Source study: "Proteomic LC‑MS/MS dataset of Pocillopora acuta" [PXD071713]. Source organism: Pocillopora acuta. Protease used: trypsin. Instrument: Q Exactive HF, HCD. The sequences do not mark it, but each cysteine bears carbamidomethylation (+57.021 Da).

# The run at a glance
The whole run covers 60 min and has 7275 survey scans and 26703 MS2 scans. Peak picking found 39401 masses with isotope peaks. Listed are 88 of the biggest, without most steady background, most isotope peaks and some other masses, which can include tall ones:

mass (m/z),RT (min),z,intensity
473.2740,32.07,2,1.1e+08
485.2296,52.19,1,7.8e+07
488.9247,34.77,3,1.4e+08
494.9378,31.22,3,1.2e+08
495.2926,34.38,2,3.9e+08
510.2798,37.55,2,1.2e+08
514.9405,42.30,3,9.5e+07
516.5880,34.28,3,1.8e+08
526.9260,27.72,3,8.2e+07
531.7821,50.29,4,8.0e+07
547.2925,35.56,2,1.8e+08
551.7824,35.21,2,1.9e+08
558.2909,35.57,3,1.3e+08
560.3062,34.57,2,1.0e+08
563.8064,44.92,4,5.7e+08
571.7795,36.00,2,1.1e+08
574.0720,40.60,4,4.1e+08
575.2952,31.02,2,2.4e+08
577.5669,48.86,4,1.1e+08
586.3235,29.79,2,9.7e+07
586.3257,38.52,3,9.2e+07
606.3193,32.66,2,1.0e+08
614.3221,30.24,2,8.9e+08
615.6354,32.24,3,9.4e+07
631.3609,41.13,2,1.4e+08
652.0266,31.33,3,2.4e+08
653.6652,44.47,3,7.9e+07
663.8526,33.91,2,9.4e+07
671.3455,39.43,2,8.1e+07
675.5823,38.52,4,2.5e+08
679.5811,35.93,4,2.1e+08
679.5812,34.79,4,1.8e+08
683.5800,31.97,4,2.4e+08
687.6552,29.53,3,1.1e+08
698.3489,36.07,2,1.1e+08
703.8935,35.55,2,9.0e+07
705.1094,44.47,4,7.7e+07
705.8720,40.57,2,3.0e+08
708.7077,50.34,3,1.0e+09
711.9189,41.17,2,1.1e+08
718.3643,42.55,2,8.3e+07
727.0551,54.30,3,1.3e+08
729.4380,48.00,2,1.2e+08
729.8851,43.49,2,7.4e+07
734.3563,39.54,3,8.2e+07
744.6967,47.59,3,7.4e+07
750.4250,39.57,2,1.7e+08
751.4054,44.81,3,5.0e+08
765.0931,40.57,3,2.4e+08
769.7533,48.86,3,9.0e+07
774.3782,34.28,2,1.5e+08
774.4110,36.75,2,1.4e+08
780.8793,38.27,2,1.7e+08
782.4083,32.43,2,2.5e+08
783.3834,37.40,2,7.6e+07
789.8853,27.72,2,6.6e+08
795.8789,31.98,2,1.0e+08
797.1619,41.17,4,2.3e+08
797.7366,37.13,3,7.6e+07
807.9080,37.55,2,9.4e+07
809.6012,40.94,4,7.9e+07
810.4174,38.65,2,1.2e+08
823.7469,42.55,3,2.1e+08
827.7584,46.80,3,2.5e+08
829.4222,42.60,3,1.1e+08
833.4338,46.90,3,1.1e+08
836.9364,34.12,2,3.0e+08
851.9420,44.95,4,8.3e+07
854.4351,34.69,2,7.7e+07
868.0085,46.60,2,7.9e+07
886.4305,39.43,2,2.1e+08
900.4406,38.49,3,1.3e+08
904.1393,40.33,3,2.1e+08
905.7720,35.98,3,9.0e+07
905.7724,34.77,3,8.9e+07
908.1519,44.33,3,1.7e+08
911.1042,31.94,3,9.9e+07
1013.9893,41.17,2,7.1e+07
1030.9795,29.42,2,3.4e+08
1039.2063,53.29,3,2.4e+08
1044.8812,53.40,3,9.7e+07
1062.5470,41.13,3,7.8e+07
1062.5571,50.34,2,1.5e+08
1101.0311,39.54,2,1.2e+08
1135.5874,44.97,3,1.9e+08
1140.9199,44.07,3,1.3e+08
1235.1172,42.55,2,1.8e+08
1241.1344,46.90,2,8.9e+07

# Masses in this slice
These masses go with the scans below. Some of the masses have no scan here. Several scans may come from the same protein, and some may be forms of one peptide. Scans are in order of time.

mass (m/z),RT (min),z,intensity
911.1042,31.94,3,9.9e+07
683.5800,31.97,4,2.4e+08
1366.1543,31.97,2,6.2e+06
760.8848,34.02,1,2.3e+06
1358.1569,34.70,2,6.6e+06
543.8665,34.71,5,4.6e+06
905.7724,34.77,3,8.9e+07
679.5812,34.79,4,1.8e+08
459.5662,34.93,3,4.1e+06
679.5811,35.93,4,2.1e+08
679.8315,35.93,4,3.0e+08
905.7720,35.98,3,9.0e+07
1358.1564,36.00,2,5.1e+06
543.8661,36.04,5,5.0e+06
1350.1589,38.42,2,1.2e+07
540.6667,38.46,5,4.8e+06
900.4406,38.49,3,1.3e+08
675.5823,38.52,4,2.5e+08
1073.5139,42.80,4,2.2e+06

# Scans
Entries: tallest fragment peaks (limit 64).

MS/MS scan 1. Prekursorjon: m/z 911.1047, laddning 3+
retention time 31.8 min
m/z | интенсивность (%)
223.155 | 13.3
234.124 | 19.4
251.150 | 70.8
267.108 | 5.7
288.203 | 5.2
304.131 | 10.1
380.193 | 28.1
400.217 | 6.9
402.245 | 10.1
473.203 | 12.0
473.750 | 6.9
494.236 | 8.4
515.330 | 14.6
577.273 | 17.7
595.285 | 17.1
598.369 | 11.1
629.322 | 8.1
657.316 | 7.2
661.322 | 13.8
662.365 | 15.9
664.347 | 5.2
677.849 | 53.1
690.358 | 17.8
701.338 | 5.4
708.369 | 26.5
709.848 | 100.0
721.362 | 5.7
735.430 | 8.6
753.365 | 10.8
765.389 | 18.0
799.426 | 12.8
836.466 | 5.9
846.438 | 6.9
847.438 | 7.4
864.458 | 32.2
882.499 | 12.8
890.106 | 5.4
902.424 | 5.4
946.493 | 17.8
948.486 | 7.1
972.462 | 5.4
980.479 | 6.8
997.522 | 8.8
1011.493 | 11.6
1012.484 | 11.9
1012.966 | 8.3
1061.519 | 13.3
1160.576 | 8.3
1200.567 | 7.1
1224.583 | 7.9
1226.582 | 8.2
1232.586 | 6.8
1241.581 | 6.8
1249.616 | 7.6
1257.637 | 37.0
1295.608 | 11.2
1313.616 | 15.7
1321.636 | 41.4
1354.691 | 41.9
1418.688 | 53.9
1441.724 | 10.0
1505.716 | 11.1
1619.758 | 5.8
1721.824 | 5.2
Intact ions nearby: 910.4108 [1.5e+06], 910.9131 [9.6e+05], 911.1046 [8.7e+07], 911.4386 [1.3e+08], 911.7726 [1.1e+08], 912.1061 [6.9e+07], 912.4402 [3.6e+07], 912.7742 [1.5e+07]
Candidates, best first: {"LHENTIGVM[+15.9949]TNSPPYDFHM[+15.9949]LNLR": "almost certain, 99%"}
Protein: Choloylglycine hydrolase/NAAA C-terminal domain-containing protein (PMEA_00025238, A0AAU9XLW7, Pocillopora meandrina)
What each peak is: y2 288.203, y3 402.245, y4 515.330, y5 662.365, y6 799.426, y6^2+ 400.217, y7 946.493, y7^2+ 473.750, y8 1061.519, y9 1224.583, y10 1321.636, y10^2+ 661.322, y11 1418.688, y11^2+ 709.848, y12 1505.716, y12^2+ 753.365, y13 1619.758, b2 251.150, b3 380.193, b4 494.236, b5 595.285, b6 708.369, b7 765.389, b8 864.458, b9 1011.493, b11 1226.582, b12 1313.616, b12^2+ 657.316, y5-CH4SO 598.369, y6-CH4SO 735.430, y7-CH4SO 882.499, y8-CH4SO 997.522, y10-CH4SO 1257.637, y10-CH4SO^2+ 629.322, y11-CH4SO 1354.691, y11-CH4SO^2+ 677.849, y11-NH3^2+ 701.338, y12-CH4SO 1441.724, y12-CH4SO^2+ 721.362, b5-H2O 577.273, b6-H2O 690.358, b8-NH3 847.438, b12-CH4SO 1249.616, b12-H2O 1295.608, b16-CH4SO 1721.824, a2 223.155, a8 836.466, internal-HE 267.108, internal-GVM[+15.9949] 304.131, internal-PPYD 473.203

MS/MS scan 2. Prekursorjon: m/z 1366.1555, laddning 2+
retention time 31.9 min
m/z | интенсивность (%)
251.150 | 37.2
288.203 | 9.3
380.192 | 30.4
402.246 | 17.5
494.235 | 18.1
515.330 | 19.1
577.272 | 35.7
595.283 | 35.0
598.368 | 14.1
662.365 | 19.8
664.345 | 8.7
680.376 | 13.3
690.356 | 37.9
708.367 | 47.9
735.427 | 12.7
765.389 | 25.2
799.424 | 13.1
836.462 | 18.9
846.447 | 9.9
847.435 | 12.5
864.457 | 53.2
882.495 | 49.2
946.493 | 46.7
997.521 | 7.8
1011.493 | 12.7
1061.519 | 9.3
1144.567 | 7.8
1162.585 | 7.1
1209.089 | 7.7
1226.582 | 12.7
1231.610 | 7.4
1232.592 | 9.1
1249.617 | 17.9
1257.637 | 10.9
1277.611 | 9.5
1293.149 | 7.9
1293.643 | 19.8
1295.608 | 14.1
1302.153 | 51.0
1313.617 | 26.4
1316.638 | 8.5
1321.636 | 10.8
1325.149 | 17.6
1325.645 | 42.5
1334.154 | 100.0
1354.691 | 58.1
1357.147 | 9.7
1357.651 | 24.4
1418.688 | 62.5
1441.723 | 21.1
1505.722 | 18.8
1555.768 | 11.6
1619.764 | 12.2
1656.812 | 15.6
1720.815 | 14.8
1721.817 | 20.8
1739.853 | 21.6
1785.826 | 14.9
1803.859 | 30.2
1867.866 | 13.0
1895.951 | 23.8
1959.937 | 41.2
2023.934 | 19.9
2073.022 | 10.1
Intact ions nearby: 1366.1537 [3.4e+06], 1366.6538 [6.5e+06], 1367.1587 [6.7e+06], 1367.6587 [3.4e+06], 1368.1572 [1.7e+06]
Same neutral mass as scan 1, at another charge and at about the same time. Shared peaks include that scan's y5, y6, y7, y8, y10, y11, y12 and y13.
Candidates, best first: {"LHENTIGVM[+15.9949]TNSPPYDFHM[+15.9949]LNLR": "almost certain, 98%"}
Protein: Choloylglycine hydrolase/NAAA C-terminal domain-containing protein (PMEA_00025238, A0AAU9XLW7, Pocillopora meandrina)
What each peak is: y2 288.203, y3 402.246, y4 515.330, y5 662.365, y6 799.424, y7 946.493, y8 1061.519, y10 1321.636, y11 1418.688, y12 1505.722, y13 1619.764, y14 1720.815, y17 2023.934, b2 251.150, b3 380.192, b4 494.235, b5 595.283, b6 708.367, b7 765.389, b8 864.457, b9 1011.493, b11 1226.582, b12 1313.617, b16 1785.826, y5-CH4SO 598.368, y6-CH4SO 735.427, y7-CH4SO 882.495, y8-CH4SO 997.521, y10-CH4SO 1257.637, y11-CH4SO 1354.691, y12-CH4SO 1441.723, y13-CH4SO 1555.768, y14-CH4SO 1656.812, y15-CH4SO 1803.859, y17-CH4SO 1959.937, y18-CH4SO 2073.022, b5-H2O 577.272, b6-H2O 690.356, b8-H2O 846.447, b8-NH3 847.435, b11-CH4SO 1162.585, b12-CH4SO 1249.617, b12-H2O 1295.608, b16-CH4SO 1721.817, a6 680.376, a8 836.462, precursor-CH4SO^2+ 1334.154, precursor-H2O^2+ 1357.147, precursor-NH3^2+ 1357.651

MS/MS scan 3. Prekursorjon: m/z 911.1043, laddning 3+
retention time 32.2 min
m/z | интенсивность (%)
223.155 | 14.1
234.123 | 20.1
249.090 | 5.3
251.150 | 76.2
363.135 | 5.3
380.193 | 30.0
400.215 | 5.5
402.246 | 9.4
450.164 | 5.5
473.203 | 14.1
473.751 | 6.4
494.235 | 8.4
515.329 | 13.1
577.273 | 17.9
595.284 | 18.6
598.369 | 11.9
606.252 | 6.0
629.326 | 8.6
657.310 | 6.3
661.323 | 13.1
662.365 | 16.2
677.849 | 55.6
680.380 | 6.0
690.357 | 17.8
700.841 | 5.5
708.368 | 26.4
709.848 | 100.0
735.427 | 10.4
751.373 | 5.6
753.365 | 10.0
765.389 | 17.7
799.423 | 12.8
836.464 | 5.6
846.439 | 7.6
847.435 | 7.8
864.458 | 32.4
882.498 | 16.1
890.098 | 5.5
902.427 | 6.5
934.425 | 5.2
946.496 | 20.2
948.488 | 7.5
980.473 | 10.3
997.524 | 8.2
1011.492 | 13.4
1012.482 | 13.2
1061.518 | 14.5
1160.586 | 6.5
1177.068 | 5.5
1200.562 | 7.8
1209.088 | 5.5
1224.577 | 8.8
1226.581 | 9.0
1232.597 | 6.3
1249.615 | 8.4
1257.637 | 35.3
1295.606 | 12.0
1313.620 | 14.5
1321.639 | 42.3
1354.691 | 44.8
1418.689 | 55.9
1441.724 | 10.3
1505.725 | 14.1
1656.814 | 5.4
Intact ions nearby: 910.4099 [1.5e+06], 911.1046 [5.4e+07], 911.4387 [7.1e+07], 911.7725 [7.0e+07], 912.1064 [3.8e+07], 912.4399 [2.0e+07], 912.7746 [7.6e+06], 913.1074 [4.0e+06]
The same precursor as scan 1 and at about the same time. The peaks in common include that scan's y8, y9, y10, y10^2+, y11, y11^2+, y12 and y12^2+.
Candidates, best first: {"LHENTIGVM[+15.9949]TNSPPYDFHM[+15.9949]LNLR": "almost certain, 99%"}
Protein: Choloylglycine hydrolase/NAAA C-terminal domain-containing protein (PMEA_00025238, A0AAU9XLW7, Pocillopora meandrina)
What each peak is: y3 402.246, y4 515.329, y5 662.365, y6 799.423, y6^2+ 400.215, y7 946.496, y7^2+ 473.751, y8 1061.518, y9 1224.577, y10 1321.639, y10^2+ 661.323, y11 1418.689, y11^2+ 709.848, y12 1505.725, y12^2+ 753.365, y15^2+ 934.425, b2 251.150, b3 380.193, b4 494.235, b5 595.284, b6 708.368, b7 765.389, b8 864.458, b9 1011.492, b11 1226.581, b12 1313.620, b12^2+ 657.310, y5-CH4SO 598.369, y6-CH4SO 735.427, y7-CH4SO 882.498, y8-CH4SO 997.524, y9-CH4SO 1160.586, y10-CH4SO 1257.637, y10-CH4SO^2+ 629.326, y11-CH4SO 1354.691, y11-CH4SO^2+ 677.849, y11-H2O^2+ 700.841, y12-CH4SO 1441.724, y14-CH4SO 1656.814, y15-CH4SO^2+ 902.427, b5-H2O 577.273, b6-H2O 690.357, b8-H2O 846.439, b8-NH3 847.435, b12-CH4SO 1249.615, b12-H2O 1295.606, a2 223.155, a8 836.464, internal-M[+15.9949]T 249.090, internal-M[+15.9949]TN 363.135, internal-M[+15.9949]TNS 450.164, internal-PPYD 473.203

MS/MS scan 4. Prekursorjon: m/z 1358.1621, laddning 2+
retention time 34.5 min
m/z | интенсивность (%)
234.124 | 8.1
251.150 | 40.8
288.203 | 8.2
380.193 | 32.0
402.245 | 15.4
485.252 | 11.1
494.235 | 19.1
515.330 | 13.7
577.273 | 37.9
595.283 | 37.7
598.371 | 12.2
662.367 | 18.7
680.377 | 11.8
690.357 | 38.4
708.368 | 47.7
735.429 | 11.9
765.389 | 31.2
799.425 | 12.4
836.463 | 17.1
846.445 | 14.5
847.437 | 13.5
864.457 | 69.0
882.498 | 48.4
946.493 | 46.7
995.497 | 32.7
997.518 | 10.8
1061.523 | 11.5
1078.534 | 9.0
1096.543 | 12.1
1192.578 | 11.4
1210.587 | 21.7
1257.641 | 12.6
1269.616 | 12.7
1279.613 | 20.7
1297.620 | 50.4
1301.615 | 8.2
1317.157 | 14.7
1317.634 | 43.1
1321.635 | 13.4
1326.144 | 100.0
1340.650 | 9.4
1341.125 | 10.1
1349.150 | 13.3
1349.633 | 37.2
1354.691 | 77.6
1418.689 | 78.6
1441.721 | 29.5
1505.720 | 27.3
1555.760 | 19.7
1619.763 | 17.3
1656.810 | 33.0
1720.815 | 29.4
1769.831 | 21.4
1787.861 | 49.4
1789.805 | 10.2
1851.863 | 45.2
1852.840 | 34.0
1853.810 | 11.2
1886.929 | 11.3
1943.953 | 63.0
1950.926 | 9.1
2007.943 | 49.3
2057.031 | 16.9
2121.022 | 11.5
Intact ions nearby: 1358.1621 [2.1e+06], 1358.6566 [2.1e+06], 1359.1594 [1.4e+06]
Compared with scan 3, this peptide measures about 15.98 Da lighter. Shared peaks include that scan's y4, y5, y6, y7, y8, y10, y11 and y12. Moved by the same mass: scan 3's b9 to 995.497, b11 to 1210.587, b12 to 1297.620.
Candidates, best first: {"LHENTIGVMTNSPPYDFHM[+15.9949]LNLR": "highly likely, 90%"}
Protein: Choloylglycine hydrolase/NAAA C-terminal domain-containing protein (PMEA_00025238, A0AAU9XLW7, Pocillopora meandrina)
What each peak is: y2 288.203, y3 402.245, y4 515.330, y5 662.367, y6 799.425, y7 946.493, y8 1061.523, y10 1321.635, y11 1418.689, y12 1505.720, y13 1619.763, y14 1720.815, y15 1851.863, y16 1950.926, y17 2007.943, y18 2121.022, y22^2+ 1301.615, b2 251.150, b3 380.193, b4 494.235, b5 595.283, b6 708.368, b7 765.389, b8 864.457, b9 995.497, b10 1096.543, b11 1210.587, b12 1297.620, b16 1769.831, y5-CH4SO 598.371, y6-CH4SO 735.429, y7-CH4SO 882.498, y8-CH4SO 997.518, y10-CH4SO 1257.641, y11-CH4SO 1354.691, y12-CH4SO 1441.721, y13-CH4SO 1555.760, y14-CH4SO 1656.810, y15-CH4SO 1787.861, y16-CH4SO 1886.929, y17-CH4SO 1943.953, y18-CH4SO 2057.031, y22-CH4SO^2+ 1269.616, b5-H2O 577.273, b6-H2O 690.357, b8-H2O 846.445, b8-NH3 847.437, b10-H2O 1078.534, b11-H2O 1192.578, b12-H2O 1279.613, a6 680.377, a8 836.463, precursor-H2O^2+ 1349.150, precursor-NH3^2+ 1349.633

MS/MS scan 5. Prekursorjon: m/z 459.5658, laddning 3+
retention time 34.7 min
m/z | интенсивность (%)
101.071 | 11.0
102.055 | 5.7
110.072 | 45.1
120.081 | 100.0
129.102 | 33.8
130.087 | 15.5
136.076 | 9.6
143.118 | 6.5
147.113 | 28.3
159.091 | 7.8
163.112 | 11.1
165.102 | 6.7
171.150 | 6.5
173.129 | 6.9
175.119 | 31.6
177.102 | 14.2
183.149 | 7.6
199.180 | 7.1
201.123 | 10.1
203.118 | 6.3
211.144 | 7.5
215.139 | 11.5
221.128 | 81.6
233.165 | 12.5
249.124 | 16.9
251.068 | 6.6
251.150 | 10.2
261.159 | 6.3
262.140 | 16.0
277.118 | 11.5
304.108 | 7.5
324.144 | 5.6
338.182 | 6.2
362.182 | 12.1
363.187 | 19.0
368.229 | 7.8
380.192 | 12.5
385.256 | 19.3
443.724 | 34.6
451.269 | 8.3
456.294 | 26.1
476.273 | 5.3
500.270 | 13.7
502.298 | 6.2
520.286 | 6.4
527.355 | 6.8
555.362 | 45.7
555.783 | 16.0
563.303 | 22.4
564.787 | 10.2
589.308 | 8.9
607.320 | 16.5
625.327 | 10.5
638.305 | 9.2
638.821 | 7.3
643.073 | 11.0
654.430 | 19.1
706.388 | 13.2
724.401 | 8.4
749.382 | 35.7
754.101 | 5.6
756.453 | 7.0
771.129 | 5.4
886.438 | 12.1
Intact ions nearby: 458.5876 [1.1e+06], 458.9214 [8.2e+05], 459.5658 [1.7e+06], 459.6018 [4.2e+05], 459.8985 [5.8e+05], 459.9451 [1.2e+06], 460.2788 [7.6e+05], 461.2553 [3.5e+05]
Candidates, best first: {"TFELHWSITDK": "almost certain, 99%"}
Protein: Choloylglycine hydrolase/NAAA C-terminal domain-containing protein (PMEA_00025238, A0AAU9XLW7, Pocillopora meandrina)
What each peak is: y1 147.113, y2 262.140, y3 363.187, y4 476.273, y5 563.303, y6 749.382, y7 886.438, y7^2+ 443.724, y8^2+ 500.270, y9^2+ 564.787, b2 249.124, y1-H2O 129.102, y1-NH3 130.087, y9-H2O^2+ 555.783, a2 221.128, internal-SI-CO 173.129, internal-SI 201.123, internal-IT 215.139, internal-LH 251.150, internal-FE 277.118, internal-HW 324.144, internal-ELH-H2O 362.182, internal-ELH 380.192, imm. E 102.055, imm. H 110.072, imm. F 120.081, imm. W 159.091

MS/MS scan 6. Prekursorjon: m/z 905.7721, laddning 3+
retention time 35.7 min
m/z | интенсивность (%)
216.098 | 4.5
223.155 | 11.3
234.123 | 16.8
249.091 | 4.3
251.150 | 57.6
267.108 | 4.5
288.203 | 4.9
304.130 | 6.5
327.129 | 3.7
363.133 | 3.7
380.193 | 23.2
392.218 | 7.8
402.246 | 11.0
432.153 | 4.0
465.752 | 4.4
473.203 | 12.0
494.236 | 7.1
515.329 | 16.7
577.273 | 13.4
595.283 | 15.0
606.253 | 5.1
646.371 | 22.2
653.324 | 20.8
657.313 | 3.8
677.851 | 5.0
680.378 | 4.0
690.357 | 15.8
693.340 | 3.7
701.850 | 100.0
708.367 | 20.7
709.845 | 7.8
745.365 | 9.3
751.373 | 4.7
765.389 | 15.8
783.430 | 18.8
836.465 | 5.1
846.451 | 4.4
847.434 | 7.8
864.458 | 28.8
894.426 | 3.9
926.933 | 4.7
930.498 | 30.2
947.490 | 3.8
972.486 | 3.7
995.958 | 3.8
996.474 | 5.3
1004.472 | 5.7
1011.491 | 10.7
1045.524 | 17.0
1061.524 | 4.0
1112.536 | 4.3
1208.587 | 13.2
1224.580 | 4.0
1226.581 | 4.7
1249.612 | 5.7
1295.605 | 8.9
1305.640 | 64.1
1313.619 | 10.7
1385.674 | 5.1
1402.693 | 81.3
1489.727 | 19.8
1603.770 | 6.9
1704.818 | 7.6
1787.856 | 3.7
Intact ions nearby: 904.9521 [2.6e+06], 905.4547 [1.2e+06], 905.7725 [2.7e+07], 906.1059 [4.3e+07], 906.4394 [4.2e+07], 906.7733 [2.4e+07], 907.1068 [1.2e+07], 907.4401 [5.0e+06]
The same neutral mass as scan 4, in a different charge state. A modification may sit on another residue here, which would move the fragments between the two sites. The peaks in common include scan 4's b4, b5, b6, b7, b8, y2, y3 and y4.
Candidates, best first: {"LHENTIGVM[+15.9949]TNSPPYDFHMLNLR": "almost certain, 99%"}
Protein: Choloylglycine hydrolase/NAAA C-terminal domain-containing protein (PMEA_00025238, A0AAU9XLW7, Pocillopora meandrina)
What each peak is: y2 288.203, y3 402.246, y4 515.329, y5 646.371, y6 783.430, y6^2+ 392.218, y7 930.498, y7^2+ 465.752, y8 1045.524, y9 1208.587, y10 1305.640, y10^2+ 653.324, y11 1402.693, y11^2+ 701.850, y12 1489.727, y12^2+ 745.365, y13 1603.770, y14 1704.818, y17^2+ 1004.472, b2 251.150, b3 380.193, b4 494.236, b5 595.283, b6 708.367, b7 765.389, b8 864.458, b9 1011.491, b10 1112.536, b11 1226.581, b12 1313.619, b12^2+ 657.313, y11-NH3 1385.674, y11-NH3^2+ 693.340, y15-CH4SO 1787.856, y17-NH3^2+ 995.958, y21-NH3^2+ 1224.580, b5-H2O 577.273, b6-H2O 690.357, b8-H2O 846.451, b8-NH3 847.434, b9-CH4SO 947.490, b12-CH4SO 1249.612, b12-H2O 1295.605, a2 223.155, a8 836.465, internal-NT 216.098, internal-M[+15.9949]T 249.091, internal-HE 267.108, internal-GVM[+15.9949] 304.130, internal-M[+15.9949]TN 363.133, internal-PPYD 473.203

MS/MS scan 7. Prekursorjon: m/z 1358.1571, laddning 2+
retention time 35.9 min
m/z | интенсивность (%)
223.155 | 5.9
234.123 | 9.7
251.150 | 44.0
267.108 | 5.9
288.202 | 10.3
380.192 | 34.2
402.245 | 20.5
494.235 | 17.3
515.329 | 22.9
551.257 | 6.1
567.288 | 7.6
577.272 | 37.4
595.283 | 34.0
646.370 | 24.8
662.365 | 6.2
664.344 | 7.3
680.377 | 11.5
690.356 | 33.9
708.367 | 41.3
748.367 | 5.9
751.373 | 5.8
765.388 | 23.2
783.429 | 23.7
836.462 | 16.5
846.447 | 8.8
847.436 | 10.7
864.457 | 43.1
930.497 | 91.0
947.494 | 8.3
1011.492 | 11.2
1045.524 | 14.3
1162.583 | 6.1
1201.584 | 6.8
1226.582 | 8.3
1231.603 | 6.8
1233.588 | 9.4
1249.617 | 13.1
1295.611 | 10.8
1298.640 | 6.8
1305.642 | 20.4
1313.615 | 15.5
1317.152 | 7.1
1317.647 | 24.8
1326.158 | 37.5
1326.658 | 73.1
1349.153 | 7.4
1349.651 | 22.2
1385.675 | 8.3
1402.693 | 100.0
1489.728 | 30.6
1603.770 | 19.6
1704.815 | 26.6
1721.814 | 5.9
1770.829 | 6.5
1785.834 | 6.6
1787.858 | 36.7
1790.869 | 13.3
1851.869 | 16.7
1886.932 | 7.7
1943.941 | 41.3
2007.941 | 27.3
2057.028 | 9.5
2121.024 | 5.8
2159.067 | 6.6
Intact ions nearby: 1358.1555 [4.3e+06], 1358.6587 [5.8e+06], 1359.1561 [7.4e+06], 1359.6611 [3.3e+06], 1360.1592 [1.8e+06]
Same neutral mass as scan 6, at another charge and at about the same time. Shared peaks include scan 6's y6, y7, y8, y10, y11, y12, y13 and y14.
Candidates, best first: {"LHENTIGVM[+15.9949]TNSPPYDFHMLNLR": "almost certain, 99%"}
Protein: Choloylglycine hydrolase/NAAA C-terminal domain-containing protein (PMEA_00025238, A0AAU9XLW7, Pocillopora meandrina)
What each peak is: y2 288.202, y3 402.245, y4 515.329, y5 646.370, y6 783.429, y7 930.497, y8 1045.524, y10 1305.642, y11 1402.693, y12 1489.728, y13 1603.770, y14 1704.815, y17 2007.941, y18 2121.024, b2 251.150, b3 380.192, b4 494.235, b5 595.283, b6 708.367, b7 765.388, b8 864.457, b9 1011.492, b11 1226.582, b12 1313.615, y11-NH3 1385.675, y15-CH4SO 1787.858, y16-CH4SO 1886.932, y17-CH4SO 1943.941, y18-CH4SO 2057.028, b5-H2O 577.272, b6-H2O 690.356, b7-NH3 748.367, b8-H2O 846.447, b8-NH3 847.436, b9-CH4SO 947.494, b11-CH4SO 1162.583, b12-CH4SO 1249.617, b12-H2O 1295.611, b16-CH4SO 1721.814, a2 223.155, a5 567.288, a6 680.377, a8 836.462, precursor-CH4SO^2+ 1326.158, precursor-H2O^2+ 1349.153, precursor-NH3^2+ 1349.651, internal-HE 267.108, precursor-CH4SO^2+ isotope 1326.658

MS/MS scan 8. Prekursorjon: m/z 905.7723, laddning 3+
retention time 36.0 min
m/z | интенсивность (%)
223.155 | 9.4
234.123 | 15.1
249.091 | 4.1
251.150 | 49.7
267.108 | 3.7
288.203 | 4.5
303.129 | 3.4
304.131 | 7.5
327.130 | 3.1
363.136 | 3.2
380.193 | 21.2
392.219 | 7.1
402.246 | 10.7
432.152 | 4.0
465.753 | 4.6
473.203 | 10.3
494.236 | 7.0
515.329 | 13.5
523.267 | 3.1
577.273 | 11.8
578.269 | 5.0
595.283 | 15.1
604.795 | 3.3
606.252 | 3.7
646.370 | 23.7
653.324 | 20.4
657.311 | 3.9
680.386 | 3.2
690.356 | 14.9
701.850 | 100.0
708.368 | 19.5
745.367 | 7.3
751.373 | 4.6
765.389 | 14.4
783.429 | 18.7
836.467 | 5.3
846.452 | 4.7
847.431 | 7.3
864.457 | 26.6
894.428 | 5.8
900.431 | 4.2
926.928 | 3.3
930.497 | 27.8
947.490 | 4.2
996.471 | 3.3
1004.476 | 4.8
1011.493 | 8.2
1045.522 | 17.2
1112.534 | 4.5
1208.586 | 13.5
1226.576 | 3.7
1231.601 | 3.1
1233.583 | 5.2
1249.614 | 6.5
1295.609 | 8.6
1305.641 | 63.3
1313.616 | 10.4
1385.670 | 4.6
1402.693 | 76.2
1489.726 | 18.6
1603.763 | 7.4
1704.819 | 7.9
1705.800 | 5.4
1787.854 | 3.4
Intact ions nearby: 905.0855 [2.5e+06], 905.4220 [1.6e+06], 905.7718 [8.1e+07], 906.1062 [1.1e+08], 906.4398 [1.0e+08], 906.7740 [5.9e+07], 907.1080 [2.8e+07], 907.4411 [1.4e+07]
The same precursor as scan 6 and at about the same time. Recurring here: that scan's y10^2+, y11, y11^2+, y12, y12^2+, y13, y14 and y17^2+.
Candidates, best first: {"LHENTIGVM[+15.9949]TNSPPYDFHMLNLR": "almost certain, 99%"}
Protein: Choloylglycine hydrolase/NAAA C-terminal domain-containing protein (PMEA_00025238, A0AAU9XLW7, Pocillopora meandrina)
What each peak is: y2 288.203, y3 402.246, y4 515.329, y5 646.370, y6 783.429, y6^2+ 392.219, y7 930.497, y7^2+ 465.753, y8 1045.522, y8^2+ 523.267, y9 1208.586, y9^2+ 604.795, y10 1305.641, y10^2+ 653.324, y11 1402.693, y11^2+ 701.850, y12 1489.726, y12^2+ 745.367, y13 1603.763, y14 1704.819, y17^2+ 1004.476, b2 251.150, b3 380.193, b4 494.236, b5 595.283, b6 708.368, b7 765.389, b8 864.457, b9 1011.493, b10 1112.534, b11 1226.576, b12 1313.616, b12^2+ 657.311, y11-NH3 1385.670, y15-CH4SO 1787.854, b5-H2O 577.273, b6-H2O 690.356, b8-H2O 846.452, b8-NH3 847.431, b9-CH4SO 947.490, b12-CH4SO 1249.614, b12-H2O 1295.609, a2 223.155, a8 836.467, internal-M[+15.9949]T 249.091, internal-HE 267.108, internal-TNS 303.129, internal-GVM[+15.9949] 304.131, internal-M[+15.9949]TN 363.136, internal-PPYD 473.203

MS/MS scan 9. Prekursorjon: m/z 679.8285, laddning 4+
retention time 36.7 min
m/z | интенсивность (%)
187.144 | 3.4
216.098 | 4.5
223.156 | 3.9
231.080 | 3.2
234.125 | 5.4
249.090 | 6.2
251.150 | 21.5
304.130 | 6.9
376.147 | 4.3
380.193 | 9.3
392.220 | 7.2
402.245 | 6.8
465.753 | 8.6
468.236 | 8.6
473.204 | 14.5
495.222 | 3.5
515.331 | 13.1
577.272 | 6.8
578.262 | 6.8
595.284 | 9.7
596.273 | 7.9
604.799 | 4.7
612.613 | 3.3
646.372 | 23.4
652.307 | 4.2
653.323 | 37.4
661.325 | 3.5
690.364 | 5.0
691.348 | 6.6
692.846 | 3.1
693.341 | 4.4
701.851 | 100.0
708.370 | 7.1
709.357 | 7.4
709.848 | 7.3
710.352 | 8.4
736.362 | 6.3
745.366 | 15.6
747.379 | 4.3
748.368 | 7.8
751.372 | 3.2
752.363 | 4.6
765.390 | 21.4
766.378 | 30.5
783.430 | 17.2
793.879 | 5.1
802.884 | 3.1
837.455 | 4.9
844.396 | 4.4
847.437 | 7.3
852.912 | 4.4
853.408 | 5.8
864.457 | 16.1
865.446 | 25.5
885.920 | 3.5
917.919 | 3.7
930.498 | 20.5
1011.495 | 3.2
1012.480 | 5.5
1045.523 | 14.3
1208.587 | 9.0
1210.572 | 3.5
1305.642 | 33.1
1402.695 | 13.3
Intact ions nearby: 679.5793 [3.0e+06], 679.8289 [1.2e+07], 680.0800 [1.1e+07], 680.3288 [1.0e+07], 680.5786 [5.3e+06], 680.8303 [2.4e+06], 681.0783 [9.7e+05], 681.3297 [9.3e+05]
Relative to scan 4, this peptide measures about 0.98 Da heavier. The peaks in common include that scan's b2, b3, b5, b6, b7, b8, y3 and y4.
Candidates, best first: {"LHENTIGVM[+15.9949]TN[+0.9840]SPPYDFHMLNLR": "more likely than not, 70%", "LHENTIGVM[+15.9949]TNSPPYDFHMLNLR with an M+1 precursor": "less likely, 30%"}
Protein: Choloylglycine hydrolase/NAAA C-terminal domain-containing protein (PMEA_00025238, A0AAU9XLW7, Pocillopora meandrina)
What each peak is (first sequence): y3 402.245, y4 515.331, y5 646.372, y6 783.430, y6^2+ 392.220, y7 930.498, y7^2+ 465.753, y8 1045.523, y9 1208.587, y9^2+ 604.799, y10 1305.642, y10^2+ 653.323, y11 1402.695, y11^2+ 701.851, y11^3+ 468.236, y12^2+ 745.366, y13^2+ 802.884, y14^2+ 853.408, b2 251.150, b3 380.193, b5 595.284, b6 708.370, b7 765.390, b8 864.457, b9 1011.495, y11-H2O^2+ 692.846, y11-NH3^2+ 693.341, y12-H2O^2+ 736.362, y13-H2O^2+ 793.879, y14-H2O^2+ 844.396, y15-H2O^2+ 917.919, b5-H2O 577.272, b5-NH3 578.262, b6-H2O 690.364, b6-NH3 691.348, b7-H2O 747.379, b7-NH3 748.368, b8-NH3 847.437, a2 223.156, internal-NT 216.098, internal-M[+15.9949]T-H2O 231.080, internal-M[+15.9949]T 249.090, internal-PYD 376.147, internal-PPYD 473.204

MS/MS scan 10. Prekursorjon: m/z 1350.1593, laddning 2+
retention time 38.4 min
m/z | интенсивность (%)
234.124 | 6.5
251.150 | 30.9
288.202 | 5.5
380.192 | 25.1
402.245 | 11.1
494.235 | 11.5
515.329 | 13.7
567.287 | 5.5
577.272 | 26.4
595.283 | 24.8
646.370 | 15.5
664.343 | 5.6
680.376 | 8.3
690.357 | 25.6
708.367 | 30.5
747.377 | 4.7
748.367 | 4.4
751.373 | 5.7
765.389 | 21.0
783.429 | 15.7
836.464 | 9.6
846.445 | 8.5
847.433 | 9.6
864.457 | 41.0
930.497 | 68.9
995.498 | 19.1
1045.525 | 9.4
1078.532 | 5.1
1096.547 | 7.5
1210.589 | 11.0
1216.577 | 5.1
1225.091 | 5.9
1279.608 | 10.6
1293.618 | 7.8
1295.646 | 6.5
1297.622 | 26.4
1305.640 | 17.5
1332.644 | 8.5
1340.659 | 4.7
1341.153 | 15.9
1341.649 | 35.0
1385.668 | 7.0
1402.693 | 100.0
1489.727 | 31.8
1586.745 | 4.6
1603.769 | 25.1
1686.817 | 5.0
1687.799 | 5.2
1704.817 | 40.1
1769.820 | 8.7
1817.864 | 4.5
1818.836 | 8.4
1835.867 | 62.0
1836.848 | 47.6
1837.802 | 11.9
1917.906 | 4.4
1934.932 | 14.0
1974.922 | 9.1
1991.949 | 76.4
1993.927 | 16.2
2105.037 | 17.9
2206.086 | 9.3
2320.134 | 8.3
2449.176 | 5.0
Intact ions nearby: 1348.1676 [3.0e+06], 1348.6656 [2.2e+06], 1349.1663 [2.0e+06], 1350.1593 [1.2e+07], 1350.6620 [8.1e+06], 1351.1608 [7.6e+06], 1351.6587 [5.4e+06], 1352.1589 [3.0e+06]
Compared with scan 6, this peptide measures about 15.99 Da lighter. Recurring here: that scan's y6, y7, y8, y10, y11, y12, y13 and y14. Moved by the same mass: that scan's b9 to 995.498, b10 to 1096.547, b11 to 1210.589, b12 to 1297.622.
Candidates, best first: {"LHENTIGVMTNSPPYDFHMLNLR": "almost certain, 99%"}
Protein: Choloylglycine hydrolase/NAAA C-terminal domain-containing protein (PMEA_00025238, A0AAU9XLW7, Pocillopora meandrina)
What each peak is: y2 288.202, y3 402.245, y4 515.329, y5 646.370, y6 783.429, y7 930.497, y8 1045.525, y10 1305.640, y11 1402.693, y12 1489.727, y13 1603.769, y14 1704.817, y15 1835.867, y16 1934.932, y17 1991.949, y18 2105.037, y19 2206.086, y20 2320.134, y21 2449.176, y21^2+ 1225.091, y22^2+ 1293.618, b2 251.150, b3 380.192, b4 494.235, b5 595.283, b6 708.367, b7 765.389, b8 864.457, b9 995.498, b10 1096.547, b11 1210.589, b12 1297.622, b16 1769.820, y11-NH3 1385.668, y13-NH3 1586.745, y14-H2O 1686.817, y14-NH3 1687.799, y15-NH3 1818.836, y16-NH3 1917.906, y17-NH3 1974.922, y21-NH3^2+ 1216.577, b5-H2O 577.272, b6-H2O 690.357, b7-H2O 747.377, b7-NH3 748.367, b8-H2O 846.445, b8-NH3 847.433, b10-H2O 1078.532, b12-H2O 1279.608, a5 567.287, a6 680.376, a8 836.464, precursor-H2O^2+ 1341.153, precursor-NH3^2+ 1341.649

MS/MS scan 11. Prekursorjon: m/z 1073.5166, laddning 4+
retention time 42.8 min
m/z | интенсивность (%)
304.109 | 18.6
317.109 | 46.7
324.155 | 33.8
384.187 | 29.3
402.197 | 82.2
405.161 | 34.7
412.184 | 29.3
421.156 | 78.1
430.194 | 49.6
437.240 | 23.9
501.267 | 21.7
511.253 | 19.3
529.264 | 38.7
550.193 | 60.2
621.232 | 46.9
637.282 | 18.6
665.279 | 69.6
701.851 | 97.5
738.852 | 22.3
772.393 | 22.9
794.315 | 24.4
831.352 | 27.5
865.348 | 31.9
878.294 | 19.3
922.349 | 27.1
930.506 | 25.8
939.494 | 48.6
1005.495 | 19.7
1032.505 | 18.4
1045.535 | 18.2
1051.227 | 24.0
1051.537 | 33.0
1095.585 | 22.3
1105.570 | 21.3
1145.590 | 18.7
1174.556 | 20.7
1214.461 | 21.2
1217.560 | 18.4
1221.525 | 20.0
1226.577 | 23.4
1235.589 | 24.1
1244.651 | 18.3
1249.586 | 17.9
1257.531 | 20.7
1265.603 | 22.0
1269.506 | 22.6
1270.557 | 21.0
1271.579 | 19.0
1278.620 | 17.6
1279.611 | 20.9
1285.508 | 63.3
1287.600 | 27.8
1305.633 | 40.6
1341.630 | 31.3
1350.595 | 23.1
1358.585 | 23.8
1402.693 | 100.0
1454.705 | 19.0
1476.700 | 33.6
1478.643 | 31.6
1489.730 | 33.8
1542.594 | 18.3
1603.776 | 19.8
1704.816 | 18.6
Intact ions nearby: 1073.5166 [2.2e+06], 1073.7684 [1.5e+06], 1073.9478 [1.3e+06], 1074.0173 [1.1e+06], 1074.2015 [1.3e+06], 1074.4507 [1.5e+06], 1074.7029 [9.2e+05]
Candidates, best first: {"SGDGIIIEYSEQGPKLHEN[+0.9840]TIGVM[+15.9949]TNSPPYDFHMLNLR with an M+1 precursor": "less likely, 30%", "SGDGIIIEYSEQ[+0.9840]GPKLHENTIGVM[+15.9949]TNSPPYDFHMLNLR with an M+1 precursor": "less likely, 15%", "SGDGIIIEYSEQGPKLHENTIGVM[+15.9949]TNSPPYDFHMLNLR with an M+2 precursor": "less likely, 10%", "something unlisted": "about even, 45%"}
The 1 Da shift has two readings: isotope or deamidation.
Protein: Choloylglycine hydrolase/NAAA C-terminal domain-containing protein (PMEA_00025238, A0AAU9XLW7, Pocillopora meandrina), if the peptide is right
What each peak is (first sequence): y7 930.506, y8 1045.535, y10 1305.633, y11 1402.693, y11^2+ 701.851, y12 1489.730, y13 1603.776, y14 1704.816, b4 317.109, b5 430.194, b5-H2O 412.184, a5 402.197

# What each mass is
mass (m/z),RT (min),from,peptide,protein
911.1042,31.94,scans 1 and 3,LHENTIGVM[+15.9949]TNSPPYDFHM[+15.9949]LNLR,Choloylglycine hydrolase/NAAA C-terminal domain-containing protein (A0AAU9XLW7)
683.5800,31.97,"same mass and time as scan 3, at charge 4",LHENTIGVM[+15.9949]TNSPPYDFHM[+15.9949]LNLR,Choloylglycine hydrolase/NAAA C-terminal domain-containing protein (A0AAU9XLW7)
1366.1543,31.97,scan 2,LHENTIGVM[+15.9949]TNSPPYDFHM[+15.9949]LNLR,Choloylglycine hydrolase/NAAA C-terminal domain-containing protein (A0AAU9XLW7)
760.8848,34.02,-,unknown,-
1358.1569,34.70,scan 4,LHENTIGVMTNSPPYDFHM[+15.9949]LNLR,Choloylglycine hydrolase/NAAA C-terminal domain-containing protein (A0AAU9XLW7)
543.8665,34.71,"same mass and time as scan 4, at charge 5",LHENTIGVMTNSPPYDFHM[+15.9949]LNLR,Choloylglycine hydrolase/NAAA C-terminal domain-containing protein (A0AAU9XLW7)
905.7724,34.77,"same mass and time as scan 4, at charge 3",LHENTIGVMTNSPPYDFHM[+15.9949]LNLR,Choloylglycine hydrolase/NAAA C-terminal domain-containing protein (A0AAU9XLW7)
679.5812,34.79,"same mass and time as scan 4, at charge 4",LHENTIGVMTNSPPYDFHM[+15.9949]LNLR,Choloylglycine hydrolase/NAAA C-terminal domain-containing protein (A0AAU9XLW7)
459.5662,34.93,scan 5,TFELHWSITDK,Choloylglycine hydrolase/NAAA C-terminal domain-containing protein (A0AAU9XLW7)
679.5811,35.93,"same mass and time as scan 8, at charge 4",LHENTIGVM[+15.9949]TNSPPYDFHMLNLR,Choloylglycine hydrolase/NAAA C-terminal domain-containing protein (A0AAU9XLW7)
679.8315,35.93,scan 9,LHENTIGVM[+15.9949]TN[+0.9840]SPPYDFHMLNLR (modification uncertain),Choloylglycine hydrolase/NAAA C-terminal domain-containing protein (A0AAU9XLW7)
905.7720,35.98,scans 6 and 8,LHENTIGVM[+15.9949]TNSPPYDFHMLNLR,Choloylglycine hydrolase/NAAA C-terminal domain-containing protein (A0AAU9XLW7)
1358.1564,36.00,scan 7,LHENTIGVM[+15.9949]TNSPPYDFHMLNLR,Choloylglycine hydrolase/NAAA C-terminal domain-containing protein (A0AAU9XLW7)
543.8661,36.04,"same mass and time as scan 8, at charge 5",LHENTIGVM[+15.9949]TNSPPYDFHMLNLR,Choloylglycine hydrolase/NAAA C-terminal domain-containing protein (A0AAU9XLW7)
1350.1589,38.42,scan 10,LHENTIGVMTNSPPYDFHMLNLR,Choloylglycine hydrolase/NAAA C-terminal domain-containing protein (A0AAU9XLW7)
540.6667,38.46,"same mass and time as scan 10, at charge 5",LHENTIGVMTNSPPYDFHMLNLR,Choloylglycine hydrolase/NAAA C-terminal domain-containing protein (A0AAU9XLW7)
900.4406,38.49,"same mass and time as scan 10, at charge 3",LHENTIGVMTNSPPYDFHMLNLR,Choloylglycine hydrolase/NAAA C-terminal domain-containing protein (A0AAU9XLW7)
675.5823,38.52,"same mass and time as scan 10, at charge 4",LHENTIGVMTNSPPYDFHMLNLR,Choloylglycine hydrolase/NAAA C-terminal domain-containing protein (A0AAU9XLW7)
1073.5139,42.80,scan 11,SGDGIIIEYSEQGPKLHEN[+0.9840]TIGVM[+15.9949]TNSPPYDFHMLNLR with an M+1 precursor (only a guess),"Choloylglycine hydrolase/NAAA C-terminal domain-containing protein (A0AAU9XLW7), if the peptide is right"

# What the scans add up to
- Scans 1, 2, 3, 4, 5, 6, 7, 8, 9 and 10: 2 peptides of Choloylglycine hydrolase/NAAA C-terminal domain-containing protein (PMEA_00025238, A0AAU9XLW7, Pocillopora meandrina). These scans cover residues 166-176 and 192-214 of its 370 residues. Scan 11 may belong here too.